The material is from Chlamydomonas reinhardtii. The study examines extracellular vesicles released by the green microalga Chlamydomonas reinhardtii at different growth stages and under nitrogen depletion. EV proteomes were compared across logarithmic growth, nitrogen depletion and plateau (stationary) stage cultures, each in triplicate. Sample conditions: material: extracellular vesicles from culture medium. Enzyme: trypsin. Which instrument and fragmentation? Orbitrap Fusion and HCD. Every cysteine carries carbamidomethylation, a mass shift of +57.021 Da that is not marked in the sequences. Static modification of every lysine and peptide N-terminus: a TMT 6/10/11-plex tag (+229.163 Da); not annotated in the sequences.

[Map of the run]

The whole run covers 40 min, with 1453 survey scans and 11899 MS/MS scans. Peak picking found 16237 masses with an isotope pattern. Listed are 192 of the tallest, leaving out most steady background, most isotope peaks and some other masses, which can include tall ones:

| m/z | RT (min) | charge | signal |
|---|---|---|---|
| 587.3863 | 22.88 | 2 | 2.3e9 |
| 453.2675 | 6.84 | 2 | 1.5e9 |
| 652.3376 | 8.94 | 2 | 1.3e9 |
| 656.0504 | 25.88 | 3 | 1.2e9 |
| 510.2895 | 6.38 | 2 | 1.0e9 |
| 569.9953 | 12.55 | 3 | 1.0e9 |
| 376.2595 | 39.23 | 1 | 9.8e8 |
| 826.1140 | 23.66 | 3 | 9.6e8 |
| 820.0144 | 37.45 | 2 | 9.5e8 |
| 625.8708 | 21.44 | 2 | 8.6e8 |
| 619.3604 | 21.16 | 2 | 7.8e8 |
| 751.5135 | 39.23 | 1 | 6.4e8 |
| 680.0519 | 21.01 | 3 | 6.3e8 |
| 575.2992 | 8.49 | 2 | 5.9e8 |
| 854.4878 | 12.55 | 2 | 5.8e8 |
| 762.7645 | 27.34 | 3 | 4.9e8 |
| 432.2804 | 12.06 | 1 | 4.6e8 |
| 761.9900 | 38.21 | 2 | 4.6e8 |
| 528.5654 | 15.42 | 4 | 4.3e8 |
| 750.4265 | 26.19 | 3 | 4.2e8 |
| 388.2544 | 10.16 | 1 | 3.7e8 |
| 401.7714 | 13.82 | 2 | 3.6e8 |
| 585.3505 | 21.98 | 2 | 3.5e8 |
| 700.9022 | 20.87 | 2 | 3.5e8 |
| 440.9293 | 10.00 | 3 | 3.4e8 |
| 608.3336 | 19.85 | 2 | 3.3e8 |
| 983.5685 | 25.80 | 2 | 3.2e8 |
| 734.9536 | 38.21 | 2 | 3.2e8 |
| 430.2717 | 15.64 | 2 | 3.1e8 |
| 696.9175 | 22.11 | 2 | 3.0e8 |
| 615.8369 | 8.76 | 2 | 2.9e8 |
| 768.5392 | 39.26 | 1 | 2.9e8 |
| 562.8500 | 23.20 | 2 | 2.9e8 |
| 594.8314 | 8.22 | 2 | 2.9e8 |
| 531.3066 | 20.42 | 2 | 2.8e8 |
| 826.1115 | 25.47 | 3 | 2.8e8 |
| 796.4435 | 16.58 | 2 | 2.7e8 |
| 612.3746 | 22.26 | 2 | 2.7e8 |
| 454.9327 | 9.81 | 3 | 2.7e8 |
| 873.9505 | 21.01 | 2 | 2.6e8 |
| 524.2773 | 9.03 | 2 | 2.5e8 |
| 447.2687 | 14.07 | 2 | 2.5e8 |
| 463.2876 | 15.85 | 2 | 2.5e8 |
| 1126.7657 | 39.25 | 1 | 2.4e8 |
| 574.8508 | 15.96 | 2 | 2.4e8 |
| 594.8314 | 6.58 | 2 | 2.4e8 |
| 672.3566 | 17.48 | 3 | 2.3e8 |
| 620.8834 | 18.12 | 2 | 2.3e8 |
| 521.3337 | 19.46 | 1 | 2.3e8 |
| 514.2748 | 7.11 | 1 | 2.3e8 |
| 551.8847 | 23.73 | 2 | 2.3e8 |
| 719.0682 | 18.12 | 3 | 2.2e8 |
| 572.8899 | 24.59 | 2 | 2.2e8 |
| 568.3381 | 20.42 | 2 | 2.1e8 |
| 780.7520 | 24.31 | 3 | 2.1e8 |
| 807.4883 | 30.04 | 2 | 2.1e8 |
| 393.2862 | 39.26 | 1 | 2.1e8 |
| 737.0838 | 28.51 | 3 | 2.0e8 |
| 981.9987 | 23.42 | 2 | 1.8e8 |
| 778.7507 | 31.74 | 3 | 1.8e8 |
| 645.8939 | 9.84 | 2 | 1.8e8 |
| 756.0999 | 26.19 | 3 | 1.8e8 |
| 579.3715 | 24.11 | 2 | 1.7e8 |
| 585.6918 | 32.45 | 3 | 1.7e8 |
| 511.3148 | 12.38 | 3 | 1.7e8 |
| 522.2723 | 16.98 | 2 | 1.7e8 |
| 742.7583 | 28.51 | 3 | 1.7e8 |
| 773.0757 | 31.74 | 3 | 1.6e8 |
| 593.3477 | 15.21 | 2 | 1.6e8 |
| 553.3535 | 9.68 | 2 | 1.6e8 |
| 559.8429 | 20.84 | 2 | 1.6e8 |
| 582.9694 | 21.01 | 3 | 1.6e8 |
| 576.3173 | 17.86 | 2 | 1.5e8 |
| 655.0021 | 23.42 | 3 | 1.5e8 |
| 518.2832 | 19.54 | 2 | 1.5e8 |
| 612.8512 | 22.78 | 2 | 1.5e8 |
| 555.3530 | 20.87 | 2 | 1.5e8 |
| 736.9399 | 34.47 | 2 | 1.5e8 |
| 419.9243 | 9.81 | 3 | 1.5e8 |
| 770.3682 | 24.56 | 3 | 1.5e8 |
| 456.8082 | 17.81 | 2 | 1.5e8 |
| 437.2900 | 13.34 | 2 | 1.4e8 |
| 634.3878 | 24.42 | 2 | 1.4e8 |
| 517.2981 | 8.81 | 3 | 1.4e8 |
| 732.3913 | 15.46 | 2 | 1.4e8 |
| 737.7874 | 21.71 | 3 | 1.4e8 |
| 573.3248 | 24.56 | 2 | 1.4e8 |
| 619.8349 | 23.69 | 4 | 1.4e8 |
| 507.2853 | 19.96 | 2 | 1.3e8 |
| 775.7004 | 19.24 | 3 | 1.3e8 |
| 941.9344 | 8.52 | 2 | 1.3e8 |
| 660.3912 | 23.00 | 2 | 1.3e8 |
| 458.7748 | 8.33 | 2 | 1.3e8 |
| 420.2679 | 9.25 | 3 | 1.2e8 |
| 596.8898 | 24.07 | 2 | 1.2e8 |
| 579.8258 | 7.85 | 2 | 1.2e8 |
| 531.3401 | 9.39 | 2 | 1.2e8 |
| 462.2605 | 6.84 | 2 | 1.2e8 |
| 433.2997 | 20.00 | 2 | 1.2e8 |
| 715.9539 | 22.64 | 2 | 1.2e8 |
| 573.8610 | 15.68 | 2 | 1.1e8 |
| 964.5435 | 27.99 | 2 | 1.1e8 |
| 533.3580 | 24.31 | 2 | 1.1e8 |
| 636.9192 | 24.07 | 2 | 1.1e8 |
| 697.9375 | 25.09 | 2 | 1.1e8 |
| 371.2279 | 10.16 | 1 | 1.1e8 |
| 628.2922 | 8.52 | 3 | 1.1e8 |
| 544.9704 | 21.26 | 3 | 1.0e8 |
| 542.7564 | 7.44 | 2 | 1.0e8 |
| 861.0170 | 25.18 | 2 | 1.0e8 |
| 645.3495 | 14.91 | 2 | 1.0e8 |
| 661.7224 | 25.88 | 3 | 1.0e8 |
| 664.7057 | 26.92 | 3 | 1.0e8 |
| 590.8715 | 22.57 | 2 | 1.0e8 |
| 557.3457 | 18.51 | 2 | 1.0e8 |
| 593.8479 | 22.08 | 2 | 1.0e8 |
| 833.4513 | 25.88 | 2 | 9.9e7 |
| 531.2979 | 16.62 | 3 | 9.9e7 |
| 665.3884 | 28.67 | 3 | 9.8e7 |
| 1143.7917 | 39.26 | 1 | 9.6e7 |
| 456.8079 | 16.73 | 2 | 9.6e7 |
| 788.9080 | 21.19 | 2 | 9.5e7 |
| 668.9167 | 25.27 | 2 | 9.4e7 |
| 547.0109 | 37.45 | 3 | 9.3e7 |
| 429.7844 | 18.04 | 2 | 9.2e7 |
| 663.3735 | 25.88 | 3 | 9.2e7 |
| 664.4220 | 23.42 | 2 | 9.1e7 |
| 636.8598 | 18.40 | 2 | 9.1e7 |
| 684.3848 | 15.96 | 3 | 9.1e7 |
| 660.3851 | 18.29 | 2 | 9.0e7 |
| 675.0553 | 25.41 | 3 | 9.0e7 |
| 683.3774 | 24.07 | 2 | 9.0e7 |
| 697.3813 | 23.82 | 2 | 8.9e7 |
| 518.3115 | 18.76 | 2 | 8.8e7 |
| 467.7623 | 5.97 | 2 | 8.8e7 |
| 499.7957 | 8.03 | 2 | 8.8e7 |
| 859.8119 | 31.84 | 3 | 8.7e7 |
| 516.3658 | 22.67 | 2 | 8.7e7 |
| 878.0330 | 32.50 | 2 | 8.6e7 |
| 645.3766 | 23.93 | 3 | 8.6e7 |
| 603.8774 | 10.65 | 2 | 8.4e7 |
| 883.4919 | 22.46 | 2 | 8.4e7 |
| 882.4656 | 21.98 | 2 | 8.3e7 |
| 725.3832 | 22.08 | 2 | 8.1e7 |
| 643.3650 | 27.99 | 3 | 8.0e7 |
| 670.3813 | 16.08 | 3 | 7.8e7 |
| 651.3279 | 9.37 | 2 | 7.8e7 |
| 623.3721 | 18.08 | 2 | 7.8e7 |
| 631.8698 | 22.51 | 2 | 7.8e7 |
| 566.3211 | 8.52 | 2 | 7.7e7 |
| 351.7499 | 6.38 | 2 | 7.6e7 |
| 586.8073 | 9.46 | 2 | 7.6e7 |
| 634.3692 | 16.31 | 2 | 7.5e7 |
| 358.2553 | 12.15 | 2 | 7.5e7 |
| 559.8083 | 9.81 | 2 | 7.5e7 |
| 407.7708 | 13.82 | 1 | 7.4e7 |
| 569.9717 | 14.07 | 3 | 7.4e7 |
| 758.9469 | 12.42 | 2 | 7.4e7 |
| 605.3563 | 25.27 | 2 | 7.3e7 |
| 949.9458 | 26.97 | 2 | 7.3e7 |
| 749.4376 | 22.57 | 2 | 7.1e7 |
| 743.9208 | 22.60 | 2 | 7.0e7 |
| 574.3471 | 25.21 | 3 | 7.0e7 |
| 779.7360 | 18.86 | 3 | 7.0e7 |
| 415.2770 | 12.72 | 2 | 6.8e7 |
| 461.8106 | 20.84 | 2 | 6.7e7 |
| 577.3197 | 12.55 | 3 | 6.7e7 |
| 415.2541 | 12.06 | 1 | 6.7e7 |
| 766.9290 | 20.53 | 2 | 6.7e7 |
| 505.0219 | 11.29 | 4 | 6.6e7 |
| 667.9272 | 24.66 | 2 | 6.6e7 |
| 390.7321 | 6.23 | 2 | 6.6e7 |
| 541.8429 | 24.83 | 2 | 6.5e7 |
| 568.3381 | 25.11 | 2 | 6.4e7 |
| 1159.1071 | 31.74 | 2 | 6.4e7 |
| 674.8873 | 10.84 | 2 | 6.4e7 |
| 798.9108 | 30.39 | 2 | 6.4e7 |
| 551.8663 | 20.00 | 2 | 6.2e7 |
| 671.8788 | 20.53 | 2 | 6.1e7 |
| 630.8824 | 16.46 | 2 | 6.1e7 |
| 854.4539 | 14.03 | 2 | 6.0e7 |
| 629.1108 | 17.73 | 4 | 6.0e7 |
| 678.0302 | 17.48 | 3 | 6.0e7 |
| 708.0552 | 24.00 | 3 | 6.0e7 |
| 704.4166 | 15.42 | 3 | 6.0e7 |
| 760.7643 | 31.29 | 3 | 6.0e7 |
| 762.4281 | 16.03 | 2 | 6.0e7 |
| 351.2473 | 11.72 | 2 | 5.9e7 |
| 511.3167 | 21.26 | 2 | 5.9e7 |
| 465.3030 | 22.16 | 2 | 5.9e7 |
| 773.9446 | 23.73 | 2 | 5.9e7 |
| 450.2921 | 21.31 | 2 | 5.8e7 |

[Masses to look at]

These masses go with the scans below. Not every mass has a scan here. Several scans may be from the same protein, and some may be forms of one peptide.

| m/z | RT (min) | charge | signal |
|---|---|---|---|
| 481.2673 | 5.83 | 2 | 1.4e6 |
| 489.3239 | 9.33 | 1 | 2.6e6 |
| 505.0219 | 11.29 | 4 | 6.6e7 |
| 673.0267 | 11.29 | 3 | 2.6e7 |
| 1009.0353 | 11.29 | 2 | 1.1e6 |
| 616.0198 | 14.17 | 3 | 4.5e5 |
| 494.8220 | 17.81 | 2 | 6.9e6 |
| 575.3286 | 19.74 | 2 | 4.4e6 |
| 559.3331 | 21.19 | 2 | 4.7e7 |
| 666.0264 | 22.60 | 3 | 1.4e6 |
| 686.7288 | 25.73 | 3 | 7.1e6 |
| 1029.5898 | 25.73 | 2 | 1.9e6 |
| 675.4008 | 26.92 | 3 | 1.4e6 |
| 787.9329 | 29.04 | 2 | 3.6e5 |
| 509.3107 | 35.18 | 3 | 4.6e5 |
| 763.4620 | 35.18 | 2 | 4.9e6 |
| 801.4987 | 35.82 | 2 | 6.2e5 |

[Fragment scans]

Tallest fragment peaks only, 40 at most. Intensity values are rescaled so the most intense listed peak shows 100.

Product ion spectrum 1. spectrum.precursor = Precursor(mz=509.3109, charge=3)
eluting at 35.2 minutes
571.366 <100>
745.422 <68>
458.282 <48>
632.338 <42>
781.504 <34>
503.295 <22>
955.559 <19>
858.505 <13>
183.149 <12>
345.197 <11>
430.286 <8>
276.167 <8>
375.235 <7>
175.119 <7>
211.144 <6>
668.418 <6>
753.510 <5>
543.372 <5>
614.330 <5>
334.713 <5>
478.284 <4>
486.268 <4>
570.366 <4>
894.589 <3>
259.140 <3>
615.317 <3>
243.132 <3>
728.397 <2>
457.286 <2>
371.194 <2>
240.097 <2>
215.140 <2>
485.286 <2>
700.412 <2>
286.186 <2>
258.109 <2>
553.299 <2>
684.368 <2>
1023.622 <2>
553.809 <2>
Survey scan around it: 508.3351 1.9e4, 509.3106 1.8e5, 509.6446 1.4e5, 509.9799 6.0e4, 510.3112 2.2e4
Possible identities:
1) DIIPILEQVTR	almost certain, 99%
Source protein: RuBisCO large subunit-binding protein subunit alpha, chloroplastic (Q42694)
Marked peaks: 175.119 is y1, 183.149 is int(IP-CO), 211.144 is int(IP), 215.140 is int(LE-CO), 240.097 is int(EQ-H2O), 243.132 is int(LE), 258.109 is int(EQ), 259.140 is y2-NH3, 276.167 is y2, 345.197 is b1, 371.194 is int(LEQ), 375.235 is y3, 430.286 is a2, 458.282 is b2, 478.284 is y8^2+, 485.286 is y4-H2O, 486.268 is y4-NH3, 503.295 is y4, 543.372 is a3, 571.366 is b3, 614.330 is y5-H2O, 615.317 is y5-NH3, 632.338 is y5, 668.418 is b4, 728.397 is y6-NH3, 745.422 is y6, 753.510 is a5, 781.504 is b5, 858.505 is y7, 894.589 is b6, 955.559 is y8, 1023.622 is b7

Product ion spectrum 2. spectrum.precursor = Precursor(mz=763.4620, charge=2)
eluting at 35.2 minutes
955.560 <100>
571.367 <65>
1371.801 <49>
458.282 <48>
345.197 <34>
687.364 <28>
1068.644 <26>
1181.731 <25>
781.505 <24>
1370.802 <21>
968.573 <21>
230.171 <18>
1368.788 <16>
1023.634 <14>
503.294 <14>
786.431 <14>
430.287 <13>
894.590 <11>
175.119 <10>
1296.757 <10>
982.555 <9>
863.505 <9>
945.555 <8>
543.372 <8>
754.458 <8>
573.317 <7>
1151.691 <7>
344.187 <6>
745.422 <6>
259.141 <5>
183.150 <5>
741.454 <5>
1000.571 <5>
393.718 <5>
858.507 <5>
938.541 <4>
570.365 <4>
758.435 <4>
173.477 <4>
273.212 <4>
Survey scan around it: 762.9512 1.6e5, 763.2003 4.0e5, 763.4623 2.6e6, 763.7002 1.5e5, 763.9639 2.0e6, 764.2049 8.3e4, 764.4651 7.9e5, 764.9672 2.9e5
Same neutral mass as scan 1, in a different charge state and at about the same time. Shared peaks include that scan's b5, b6, b7, y1, y4, y6, y7 and y8.
Possible identities:
1) DIIPILEQVTR	almost certain, 99%
Source protein: RuBisCO large subunit-binding protein subunit alpha, chloroplastic (Q42694)
Marked peaks: 175.119 is y1, 230.171 is intact tag, 259.141 is y2-NH3, 345.197 is b1, 430.287 is a2, 458.282 is b2, 503.294 is y4, 543.372 is a3, 571.367 is b3, 745.422 is y6, 754.458 is precursor-H2O^2+, 781.505 is b5, 858.507 is y7, 894.590 is b6, 938.541 is y8-NH3, 955.560 is y8, 1023.634 is b7, 1068.644 is y9, 1151.691 is b8, 1181.731 is y10

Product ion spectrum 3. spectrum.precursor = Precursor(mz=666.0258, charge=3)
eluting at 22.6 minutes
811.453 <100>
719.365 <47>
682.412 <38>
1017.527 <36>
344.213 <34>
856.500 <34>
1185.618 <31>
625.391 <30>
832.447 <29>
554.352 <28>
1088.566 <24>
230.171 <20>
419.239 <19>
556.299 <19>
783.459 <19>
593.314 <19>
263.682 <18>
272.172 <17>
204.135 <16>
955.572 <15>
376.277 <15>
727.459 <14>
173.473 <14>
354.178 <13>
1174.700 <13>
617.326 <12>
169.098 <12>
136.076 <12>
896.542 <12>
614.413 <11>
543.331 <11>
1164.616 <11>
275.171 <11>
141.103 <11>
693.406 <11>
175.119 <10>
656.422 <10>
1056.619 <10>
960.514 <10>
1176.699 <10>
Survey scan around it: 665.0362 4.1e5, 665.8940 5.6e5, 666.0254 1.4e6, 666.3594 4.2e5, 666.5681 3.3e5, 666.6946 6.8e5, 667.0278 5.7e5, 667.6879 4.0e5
Possible identities:
1) NPIAGEPAGQIYHFPR	almost certain, 99%
Source protein: Uncharacterized protein (CHLRE_10g421300v5, A0A2K3D970)
Marked peaks: 136.076 is Y immonium, 141.103 is int(PA-CO), 169.098 is int(PA), 175.119 is y1, 230.171 is intact tag, 272.172 is y2, 344.213 is b1, 354.178 is int(PAGQ), 419.239 is y3, 554.352 is b3, 556.299 is y4, 593.314 is y10^2+, 625.391 is b4, 682.412 is b5, 719.365 is y5, 783.459 is a6, 811.453 is b6, 832.447 is y6, 960.514 is y7, 1017.527 is y8, 1088.566 is y9, 1164.616 is b10, 1185.618 is y10

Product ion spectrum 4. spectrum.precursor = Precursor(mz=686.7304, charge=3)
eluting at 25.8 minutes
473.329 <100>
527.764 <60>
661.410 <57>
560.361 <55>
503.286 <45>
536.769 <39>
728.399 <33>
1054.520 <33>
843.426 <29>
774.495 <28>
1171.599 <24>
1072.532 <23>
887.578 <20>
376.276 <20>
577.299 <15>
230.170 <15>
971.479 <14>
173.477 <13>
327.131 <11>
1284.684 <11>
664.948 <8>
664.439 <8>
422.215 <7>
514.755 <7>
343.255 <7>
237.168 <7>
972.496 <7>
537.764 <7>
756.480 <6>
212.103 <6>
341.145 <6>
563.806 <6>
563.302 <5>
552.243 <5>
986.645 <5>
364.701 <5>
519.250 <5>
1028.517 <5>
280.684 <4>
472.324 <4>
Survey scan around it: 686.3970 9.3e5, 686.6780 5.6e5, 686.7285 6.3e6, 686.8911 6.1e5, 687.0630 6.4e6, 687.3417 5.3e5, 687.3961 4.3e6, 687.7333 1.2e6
Possible identities:
1) LCPQDQTVLLTSPK	almost certain, 99%
Source protein: Macrocin O-methyltransferase (CHLRE_09g417350v5, A0A2K3DG47)
Marked peaks: 230.170 is intact tag, 237.168 is y2^2+, 280.684 is y3^2+, 341.145 is int(PQD), 343.255 is b1, 376.276 is y1, 473.329 is y2, 503.286 is b2, 560.361 is y3, 661.410 is y4, 728.399 is b4, 756.480 is y5-H2O, 774.495 is y5, 843.426 is b5, 887.578 is y6, 971.479 is b6, 986.645 is y7, 1054.520 is b7-H2O, 1072.532 is b7, 1171.599 is b8, 1284.684 is b9

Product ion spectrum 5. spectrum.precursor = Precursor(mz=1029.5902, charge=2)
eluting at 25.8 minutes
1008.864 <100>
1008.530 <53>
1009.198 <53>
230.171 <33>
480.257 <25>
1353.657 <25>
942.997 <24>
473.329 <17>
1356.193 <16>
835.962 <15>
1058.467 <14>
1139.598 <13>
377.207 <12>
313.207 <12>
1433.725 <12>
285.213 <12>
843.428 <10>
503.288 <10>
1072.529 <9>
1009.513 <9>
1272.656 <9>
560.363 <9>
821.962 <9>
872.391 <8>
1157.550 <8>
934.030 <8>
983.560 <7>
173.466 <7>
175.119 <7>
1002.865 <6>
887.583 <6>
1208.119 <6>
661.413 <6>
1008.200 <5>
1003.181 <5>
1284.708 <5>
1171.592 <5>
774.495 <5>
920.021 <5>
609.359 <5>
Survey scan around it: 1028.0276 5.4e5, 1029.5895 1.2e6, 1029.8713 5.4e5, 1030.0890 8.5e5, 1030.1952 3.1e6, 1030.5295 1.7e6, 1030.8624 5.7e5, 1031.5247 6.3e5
Same neutral mass as scan 4, in a different charge state and at about the same time. The peaks in common include that scan's b5, b7, b8, y2, y3, y4, y5 and y6.
Possible identities:
1) LCPQDQTVLLTSPK	highly likely, 90%
Source protein: Macrocin O-methyltransferase (CHLRE_09g417350v5, A0A2K3DG47)
Marked peaks: 230.171 is intact tag, 473.329 is y2, 503.288 is b2, 560.363 is y3, 661.413 is y4, 774.495 is y5, 843.428 is b5, 887.583 is y6, 1072.529 is b7, 1171.592 is b8

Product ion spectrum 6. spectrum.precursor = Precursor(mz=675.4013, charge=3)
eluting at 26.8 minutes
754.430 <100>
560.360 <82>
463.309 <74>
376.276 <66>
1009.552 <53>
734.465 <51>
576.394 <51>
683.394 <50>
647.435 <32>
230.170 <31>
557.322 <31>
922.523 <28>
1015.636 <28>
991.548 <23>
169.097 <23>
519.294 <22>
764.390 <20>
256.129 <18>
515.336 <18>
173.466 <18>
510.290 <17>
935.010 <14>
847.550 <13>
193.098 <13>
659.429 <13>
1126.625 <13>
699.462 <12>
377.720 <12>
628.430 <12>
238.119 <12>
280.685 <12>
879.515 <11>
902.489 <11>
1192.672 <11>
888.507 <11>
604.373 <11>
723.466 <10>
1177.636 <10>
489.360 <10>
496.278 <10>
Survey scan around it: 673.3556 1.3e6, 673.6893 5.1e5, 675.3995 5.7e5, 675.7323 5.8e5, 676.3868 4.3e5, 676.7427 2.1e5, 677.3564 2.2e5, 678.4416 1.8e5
Possible identities:
1) APVADAPASPALSALSK	almost certain, 99%
Source protein: Serpin domain-containing protein (CHLRE_16g679550v5, A0A2K3CV60)
Marked peaks: 169.097 is int(AP), 230.170 is intact tag, 238.119 is int(PAS-H2O), 256.129 is int(PAS), 376.276 is y1, 463.309 is y2, 576.394 is y3, 647.435 is y4, 683.394 is b5, 734.465 is y5, 754.430 is b6, 847.550 is y6, 922.523 is b8, 991.548 is b9-H2O, 1009.552 is b9, 1015.636 is y8, 1177.636 is b11

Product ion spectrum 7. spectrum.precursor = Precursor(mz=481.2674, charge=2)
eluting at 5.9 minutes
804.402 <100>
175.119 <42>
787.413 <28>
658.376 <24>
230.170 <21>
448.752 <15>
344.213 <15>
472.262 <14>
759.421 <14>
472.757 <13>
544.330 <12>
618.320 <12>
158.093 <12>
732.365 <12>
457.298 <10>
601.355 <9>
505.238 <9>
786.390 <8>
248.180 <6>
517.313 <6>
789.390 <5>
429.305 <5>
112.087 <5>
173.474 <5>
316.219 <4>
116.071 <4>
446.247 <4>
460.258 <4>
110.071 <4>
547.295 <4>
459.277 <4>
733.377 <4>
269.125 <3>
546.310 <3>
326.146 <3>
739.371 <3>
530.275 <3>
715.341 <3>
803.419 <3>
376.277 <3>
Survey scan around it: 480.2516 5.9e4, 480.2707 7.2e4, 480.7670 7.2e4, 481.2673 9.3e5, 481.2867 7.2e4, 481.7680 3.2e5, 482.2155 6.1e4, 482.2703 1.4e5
Possible identities:
1) NLSGGER	almost certain, 98%
Source protein: ABC transporter domain-containing protein (CHLRE_07g335400v5, A8JCJ9)
Marked peaks: 112.087 is R-NH3 immonium, 158.093 is y1-NH3, 175.119 is y1, 230.170 is intact tag, 316.219 is a1, 344.213 is b1, 429.305 is a2, 457.298 is b2, 472.262 is precursor-H2O^2+, 472.757 is precursor-NH3^2+, 505.238 is y5, 544.330 is b3, 601.355 is b4, 618.320 is y6, 658.376 is b5, 759.421 is a6, 787.413 is b6

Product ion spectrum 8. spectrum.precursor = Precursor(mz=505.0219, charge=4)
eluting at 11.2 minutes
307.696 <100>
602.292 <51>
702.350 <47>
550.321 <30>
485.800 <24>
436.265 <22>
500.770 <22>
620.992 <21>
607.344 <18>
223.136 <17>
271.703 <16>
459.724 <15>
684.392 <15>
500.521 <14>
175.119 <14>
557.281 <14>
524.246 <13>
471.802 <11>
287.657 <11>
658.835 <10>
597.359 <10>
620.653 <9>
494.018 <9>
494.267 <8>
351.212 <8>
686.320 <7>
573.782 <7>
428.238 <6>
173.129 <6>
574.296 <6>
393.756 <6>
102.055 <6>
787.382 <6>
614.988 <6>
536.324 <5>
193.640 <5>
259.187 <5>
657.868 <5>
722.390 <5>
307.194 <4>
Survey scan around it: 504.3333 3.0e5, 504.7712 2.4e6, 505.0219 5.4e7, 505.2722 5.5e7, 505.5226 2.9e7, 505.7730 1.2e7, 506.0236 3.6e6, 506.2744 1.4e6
Possible identities:
1) RLDSIGVENTEENRR	almost certain, 99%
Source protein: Fructose-bisphosphate aldolase 1, chloroplastic (ALDCHL, Q42690)
Marked peaks: 102.055 is E immonium, 175.119 is y1, 193.640 is b1^2+, 223.136 is y3^2+, 287.657 is y4^2+, 307.696 is b3^2+, 351.212 is b4^2+, 428.238 is y3-NH3, 436.265 is b6^2+, 459.724 is y7^2+, 485.800 is b7^2+, 500.521 is precursor-H2O^4+, 500.770 is precursor-NH3^4+, 524.246 is y8^2+, 550.321 is b8^2+, 557.281 is y4-NH3, 573.782 is y9^2+, 597.359 is b3-NH3, 602.292 is y10^2+, 607.344 is b9^2+, 614.988 is b14^3+, 657.868 is b10^2+, 658.835 is y11^2+, 684.392 is b4-NH3, 686.320 is y5-NH3, 702.350 is y12^2+, 722.390 is b11^2+

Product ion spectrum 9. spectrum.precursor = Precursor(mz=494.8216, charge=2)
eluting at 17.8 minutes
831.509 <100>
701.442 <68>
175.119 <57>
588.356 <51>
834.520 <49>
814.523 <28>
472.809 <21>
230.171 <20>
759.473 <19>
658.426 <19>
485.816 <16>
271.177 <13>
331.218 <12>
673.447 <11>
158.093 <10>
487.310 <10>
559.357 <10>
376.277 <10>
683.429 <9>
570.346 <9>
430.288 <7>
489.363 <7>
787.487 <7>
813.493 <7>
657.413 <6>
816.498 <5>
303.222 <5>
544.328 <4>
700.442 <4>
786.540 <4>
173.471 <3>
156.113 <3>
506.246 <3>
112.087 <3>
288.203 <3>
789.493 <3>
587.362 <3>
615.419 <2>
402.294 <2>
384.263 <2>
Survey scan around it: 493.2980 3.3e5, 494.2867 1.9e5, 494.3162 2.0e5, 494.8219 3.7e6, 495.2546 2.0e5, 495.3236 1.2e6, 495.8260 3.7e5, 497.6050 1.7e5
Possible identities:
1) TVGTLLR	almost certain, 99%
Source protein: Pherophorin domain-containing protein (CHLRE_03g192201v5, A0A2K3DYD2)
Marked peaks: 112.087 is R-NH3 immonium, 158.093 is y1-NH3, 175.119 is y1, 230.171 is intact tag, 271.177 is y2-NH3, 288.203 is y2, 303.222 is a1, 331.218 is b1, 384.263 is y3-NH3, 402.294 is a2, 430.288 is b2, 485.816 is precursor-H2O^2+, 487.310 is b3, 559.357 is y5, 570.346 is b4-H2O, 588.356 is b4, 658.426 is y6, 673.447 is a5, 683.429 is b5-H2O, 701.442 is b5, 814.523 is b6

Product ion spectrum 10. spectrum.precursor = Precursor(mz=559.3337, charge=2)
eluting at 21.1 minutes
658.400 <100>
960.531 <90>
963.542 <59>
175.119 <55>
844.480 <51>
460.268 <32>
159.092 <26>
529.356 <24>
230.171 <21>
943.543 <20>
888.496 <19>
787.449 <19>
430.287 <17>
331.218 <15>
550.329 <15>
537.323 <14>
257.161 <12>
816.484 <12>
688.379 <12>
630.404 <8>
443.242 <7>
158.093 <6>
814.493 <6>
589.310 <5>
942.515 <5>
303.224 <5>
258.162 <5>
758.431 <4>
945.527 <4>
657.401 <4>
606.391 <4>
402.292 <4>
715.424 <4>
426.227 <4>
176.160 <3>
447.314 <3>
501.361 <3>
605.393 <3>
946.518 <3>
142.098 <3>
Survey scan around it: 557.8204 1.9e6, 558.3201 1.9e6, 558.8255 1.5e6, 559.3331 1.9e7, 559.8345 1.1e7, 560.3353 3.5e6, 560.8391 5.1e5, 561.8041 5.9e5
Possible identities:
1) TVVEWVR	almost certain, 99%
Source protein: Uncharacterized protein (CHLRE_09g396800v5, A0A2K3DD56)
Marked peaks: 158.093 is y1-NH3, 159.092 is W immonium, 175.119 is y1, 230.171 is intact tag, 257.161 is y2-NH3, 303.224 is a1, 331.218 is b1, 402.292 is a2, 430.287 is b2, 443.242 is y3-NH3, 460.268 is y3, 501.361 is a3, 529.356 is b3, 550.329 is precursor-H2O^2+, 589.310 is y4, 630.404 is a4, 658.400 is b4, 688.379 is y5, 787.449 is y6, 816.484 is a5, 844.480 is b5, 943.543 is b6

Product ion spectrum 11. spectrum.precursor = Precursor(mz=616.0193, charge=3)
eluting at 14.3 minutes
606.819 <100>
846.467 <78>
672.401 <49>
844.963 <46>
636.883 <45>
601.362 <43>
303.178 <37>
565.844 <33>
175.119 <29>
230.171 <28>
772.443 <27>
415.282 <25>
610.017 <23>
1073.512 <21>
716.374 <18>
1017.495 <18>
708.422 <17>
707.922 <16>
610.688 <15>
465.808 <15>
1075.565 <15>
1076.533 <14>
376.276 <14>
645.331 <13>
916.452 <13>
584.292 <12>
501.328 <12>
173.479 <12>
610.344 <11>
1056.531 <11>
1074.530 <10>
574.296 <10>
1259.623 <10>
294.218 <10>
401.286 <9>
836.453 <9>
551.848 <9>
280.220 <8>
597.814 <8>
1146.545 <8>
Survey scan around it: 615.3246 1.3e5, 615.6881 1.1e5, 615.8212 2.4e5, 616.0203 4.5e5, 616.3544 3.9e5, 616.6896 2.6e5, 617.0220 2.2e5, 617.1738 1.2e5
Possible identities:
1) KLETAEAAAAEQR	almost certain, 99%
Source protein: Flagellar associated protein (CHLRE_09g388801v5, A0A2K3DDY5)
Marked peaks: 175.119 is y1, 230.171 is intact tag, 294.218 is b1^2+, 303.178 is y2, 415.282 is b3^2+, 465.808 is b4^2+, 501.328 is b5^2+, 565.844 is b6^2+, 574.296 is y5, 601.362 is b7^2+, 610.017 is precursor-H2O^3+, 610.344 is precursor-NH3^3+, 636.883 is b8^2+, 645.331 is y6, 672.401 is b9^2+, 707.922 is b10^2+, 708.422 is b10^2+ M+1, 716.374 is y7, 772.443 is b11^2+, 916.452 is y9, 1017.495 is y10, 1146.545 is y11, 1259.623 is y12

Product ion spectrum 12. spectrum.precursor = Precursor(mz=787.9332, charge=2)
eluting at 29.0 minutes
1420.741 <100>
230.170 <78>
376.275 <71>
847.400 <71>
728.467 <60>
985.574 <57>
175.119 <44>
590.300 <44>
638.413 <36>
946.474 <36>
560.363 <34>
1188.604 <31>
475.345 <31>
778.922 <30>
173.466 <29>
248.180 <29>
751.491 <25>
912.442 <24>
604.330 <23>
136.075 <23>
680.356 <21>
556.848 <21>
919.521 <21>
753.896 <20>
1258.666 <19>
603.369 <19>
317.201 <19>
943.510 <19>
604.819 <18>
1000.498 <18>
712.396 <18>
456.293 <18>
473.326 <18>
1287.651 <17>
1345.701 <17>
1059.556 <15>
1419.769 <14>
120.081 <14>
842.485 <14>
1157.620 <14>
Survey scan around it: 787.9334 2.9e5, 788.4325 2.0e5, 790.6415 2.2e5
Possible identities:
1) STGDAADVLEVLR	almost certain, 99%
Source protein: Uncharacterized protein (CHLRE_17g714300v5, A0A2K3CPU9)
Marked peaks: 175.119 is y1, 230.170 is intact tag, 317.201 is b1, 590.300 is b4, 728.467 is y6, 778.922 is precursor-H2O^2+, 847.400 is b7, 946.474 is b8, 985.574 is y9, 1059.556 is b9, 1157.620 is y11, 1188.604 is b10, 1258.666 is y12, 1287.651 is b11

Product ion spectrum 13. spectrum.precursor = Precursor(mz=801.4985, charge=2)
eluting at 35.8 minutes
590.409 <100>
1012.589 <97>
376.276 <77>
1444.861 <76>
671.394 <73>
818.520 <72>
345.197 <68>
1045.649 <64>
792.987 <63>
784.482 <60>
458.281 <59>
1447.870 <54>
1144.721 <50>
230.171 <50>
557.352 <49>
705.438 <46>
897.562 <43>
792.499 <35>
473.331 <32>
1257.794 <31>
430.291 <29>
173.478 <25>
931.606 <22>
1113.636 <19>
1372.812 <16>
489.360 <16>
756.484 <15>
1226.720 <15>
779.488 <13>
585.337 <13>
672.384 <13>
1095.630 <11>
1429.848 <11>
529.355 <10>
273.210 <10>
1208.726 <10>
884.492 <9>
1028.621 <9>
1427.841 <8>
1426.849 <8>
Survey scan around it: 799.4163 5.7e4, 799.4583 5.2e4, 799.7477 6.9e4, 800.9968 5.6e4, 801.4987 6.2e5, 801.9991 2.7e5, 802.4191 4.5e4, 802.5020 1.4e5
Possible identities:
1) DIVNILDTIK	almost certain, 99%
Source protein: NADH:ubiquinone oxidoreductase 24 kD subunit (CHLRE_10g450400v5, Q6V9B3)
Marked peaks: 230.171 is intact tag, 345.197 is b1, 376.276 is y1, 430.291 is a2, 458.281 is b2, 489.360 is y2, 529.355 is a3, 557.352 is b3, 590.409 is y3, 671.394 is b4, 705.438 is y4, 756.484 is a5, 784.482 is b5, 792.499 is precursor-H2O^2+, 792.987 is precursor-NH3^2+, 818.520 is y5, 897.562 is b6, 931.606 is y6, 1012.589 is b7, 1028.621 is y7-NH3, 1045.649 is y7, 1095.630 is b8-H2O, 1113.636 is b8, 1144.721 is y8, 1226.720 is b9, 1257.794 is y9

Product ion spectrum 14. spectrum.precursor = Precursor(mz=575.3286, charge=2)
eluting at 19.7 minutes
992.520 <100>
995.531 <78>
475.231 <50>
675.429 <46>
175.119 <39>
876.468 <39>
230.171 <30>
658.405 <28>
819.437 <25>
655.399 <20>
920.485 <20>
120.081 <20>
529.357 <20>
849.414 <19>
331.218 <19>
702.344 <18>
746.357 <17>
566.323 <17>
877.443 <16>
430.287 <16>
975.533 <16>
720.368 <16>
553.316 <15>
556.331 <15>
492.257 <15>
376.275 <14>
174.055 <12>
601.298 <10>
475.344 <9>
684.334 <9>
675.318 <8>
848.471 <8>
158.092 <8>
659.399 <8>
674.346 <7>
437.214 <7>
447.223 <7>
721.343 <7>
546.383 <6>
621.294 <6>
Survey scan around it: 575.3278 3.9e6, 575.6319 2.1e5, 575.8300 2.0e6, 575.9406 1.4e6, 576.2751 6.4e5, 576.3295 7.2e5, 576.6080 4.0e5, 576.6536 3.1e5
Relative to scan 10, this peptide measures about 31.99 Da heavier. The peaks in common include that scan's b1, b2, b3, b4 and y1. Moved by the same mass: scan 10's b5 to 876.468, b6 to 975.533, y3 to 492.257, y4 to 621.294, y5 to 720.368.
Possible identities:
1) TVVEW(diox)VR	highly likely, 90%
Source protein: Uncharacterized protein (CHLRE_09g396800v5, A0A2K3DD56)
Marked peaks: 158.092 is y1-NH3, 175.119 is y1, 230.171 is intact tag, 331.218 is b1, 430.287 is b2, 475.231 is y3-NH3, 492.257 is y3, 529.357 is b3, 566.323 is precursor-H2O^2+, 621.294 is y4, 658.405 is b4, 720.368 is y5, 819.437 is y6, 848.471 is a5, 876.468 is b5, 975.533 is b6

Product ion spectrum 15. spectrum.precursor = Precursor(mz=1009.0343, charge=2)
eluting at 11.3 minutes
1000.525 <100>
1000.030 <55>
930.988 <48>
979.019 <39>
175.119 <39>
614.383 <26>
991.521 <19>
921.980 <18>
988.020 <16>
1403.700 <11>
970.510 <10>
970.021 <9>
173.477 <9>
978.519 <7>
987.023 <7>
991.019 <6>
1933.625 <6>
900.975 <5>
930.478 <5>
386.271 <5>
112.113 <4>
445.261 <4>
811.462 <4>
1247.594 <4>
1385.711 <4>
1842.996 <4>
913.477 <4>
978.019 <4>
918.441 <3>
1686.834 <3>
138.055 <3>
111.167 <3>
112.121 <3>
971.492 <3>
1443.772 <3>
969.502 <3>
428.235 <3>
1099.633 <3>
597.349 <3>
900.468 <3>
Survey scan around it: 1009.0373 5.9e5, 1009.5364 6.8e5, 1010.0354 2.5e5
Possible identities:
1) RLDSIGVENTEENRR	almost certain, 99%
Source protein: Fructose-bisphosphate aldolase 1, chloroplastic (ALDCHL, Q42690)
Marked peaks: 175.119 is y1, 386.271 is b1, 428.235 is y3-NH3, 445.261 is y3, 597.349 is b3-NH3, 614.383 is b3, 913.477 is b14-NH3^2+, 918.441 is y7, 921.980 is b14^2+, 1000.030 is precursor-H2O^2+, 1000.525 is precursor-NH3^2+, 1099.633 is b8, 1403.700 is y12, 1443.772 is b11, 1686.834 is b13

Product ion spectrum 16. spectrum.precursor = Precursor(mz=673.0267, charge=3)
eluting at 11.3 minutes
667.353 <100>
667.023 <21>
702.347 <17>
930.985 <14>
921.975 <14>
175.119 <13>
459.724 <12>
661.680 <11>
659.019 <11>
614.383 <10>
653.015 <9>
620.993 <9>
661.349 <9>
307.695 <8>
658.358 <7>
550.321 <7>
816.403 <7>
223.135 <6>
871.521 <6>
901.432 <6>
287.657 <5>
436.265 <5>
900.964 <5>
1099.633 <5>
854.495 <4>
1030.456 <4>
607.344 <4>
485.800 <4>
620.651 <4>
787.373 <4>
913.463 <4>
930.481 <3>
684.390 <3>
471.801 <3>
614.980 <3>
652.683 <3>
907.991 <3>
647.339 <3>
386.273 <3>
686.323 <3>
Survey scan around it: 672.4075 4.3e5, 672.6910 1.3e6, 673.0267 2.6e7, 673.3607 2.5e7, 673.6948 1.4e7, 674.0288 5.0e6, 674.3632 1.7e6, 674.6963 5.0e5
The same neutral mass as scan 8, at another charge and at about the same time. Shared peaks include that scan's b7^2+, b8^2+, b9^2+, y1, y3^2+, y4^2+, y7^2+ and y12^2+.
Possible identities:
1) RLDSIGVENTEENRR	almost certain, 99%
Source protein: Fructose-bisphosphate aldolase 1, chloroplastic (ALDCHL, Q42690)
Marked peaks: 175.119 is y1, 223.135 is y3^2+, 287.657 is y4^2+, 307.695 is b3^2+, 386.273 is b1, 436.265 is b6^2+, 459.724 is y7^2+, 485.800 is b7^2+, 550.321 is b8^2+, 607.344 is b9^2+, 614.383 is b3, 667.023 is precursor-H2O^3+, 667.353 is precursor-NH3^3+, 684.390 is b4-NH3, 686.323 is y5-NH3, 702.347 is y12^2+, 787.373 is y6-NH3, 816.403 is y14^2+, 854.495 is b6-NH3, 871.521 is b6, 913.463 is b14-NH3^2+, 921.975 is b14^2+, 1030.456 is y8-NH3, 1099.633 is b8

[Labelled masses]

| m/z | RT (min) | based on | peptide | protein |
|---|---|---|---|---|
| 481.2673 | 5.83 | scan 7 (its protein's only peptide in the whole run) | NLSGGER | ABC transporter domain-containing protein (A8JCJ9) (rests on one peptide) |
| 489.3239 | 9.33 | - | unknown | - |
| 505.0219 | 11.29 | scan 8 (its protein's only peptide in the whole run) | RLDSIGVENTEENRR | ALDCHL (rests on one peptide) |
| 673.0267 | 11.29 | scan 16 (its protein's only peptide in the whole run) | RLDSIGVENTEENRR | ALDCHL (rests on one peptide) |
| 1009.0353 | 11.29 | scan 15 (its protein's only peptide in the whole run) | RLDSIGVENTEENRR | ALDCHL (rests on one peptide) |
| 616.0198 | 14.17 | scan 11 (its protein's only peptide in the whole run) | KLETAEAAAAEQR | Flagellar associated protein (A0A2K3DDY5) (rests on one peptide) |
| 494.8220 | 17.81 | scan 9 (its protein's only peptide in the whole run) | TVGTLLR | Pherophorin domain-containing protein (A0A2K3DYD2) (rests on one peptide) |
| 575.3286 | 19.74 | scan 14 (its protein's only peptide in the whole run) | TVVEW(diox)VR | Uncharacterized protein (A0A2K3DD56) (rests on one peptide) |
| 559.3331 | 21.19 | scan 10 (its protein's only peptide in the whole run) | TVVEWVR | Uncharacterized protein (A0A2K3DD56) (rests on one peptide) |
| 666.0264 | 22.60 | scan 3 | NPIAGEPAGQIYHFPR | Uncharacterized protein (A0A2K3D970) |
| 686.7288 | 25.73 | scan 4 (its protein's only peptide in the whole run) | LCPQDQTVLLTSPK | Macrocin O-methyltransferase (A0A2K3DG47) (rests on one peptide) |
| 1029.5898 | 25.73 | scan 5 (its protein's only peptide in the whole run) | LCPQDQTVLLTSPK | Macrocin O-methyltransferase (A0A2K3DG47) (rests on one peptide) |
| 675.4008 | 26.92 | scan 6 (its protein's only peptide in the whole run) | APVADAPASPALSALSK | Serpin domain-containing protein (A0A2K3CV60) (rests on one peptide) |
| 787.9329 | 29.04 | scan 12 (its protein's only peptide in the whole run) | STGDAADVLEVLR | Uncharacterized protein (A0A2K3CPU9) (rests on one peptide) |
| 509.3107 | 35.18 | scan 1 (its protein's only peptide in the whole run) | DIIPILEQVTR | RuBisCO large subunit-binding protein subunit alpha, chloroplastic (Q42694) (rests on one peptide) |
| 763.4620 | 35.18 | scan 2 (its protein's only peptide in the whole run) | DIIPILEQVTR | RuBisCO large subunit-binding protein subunit alpha, chloroplastic (Q42694) (rests on one peptide) |
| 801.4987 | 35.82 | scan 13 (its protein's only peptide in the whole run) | DIVNILDTIK | NADH:ubiquinone oxidoreductase 24 kD subunit (Q6V9B3) (rests on one peptide) |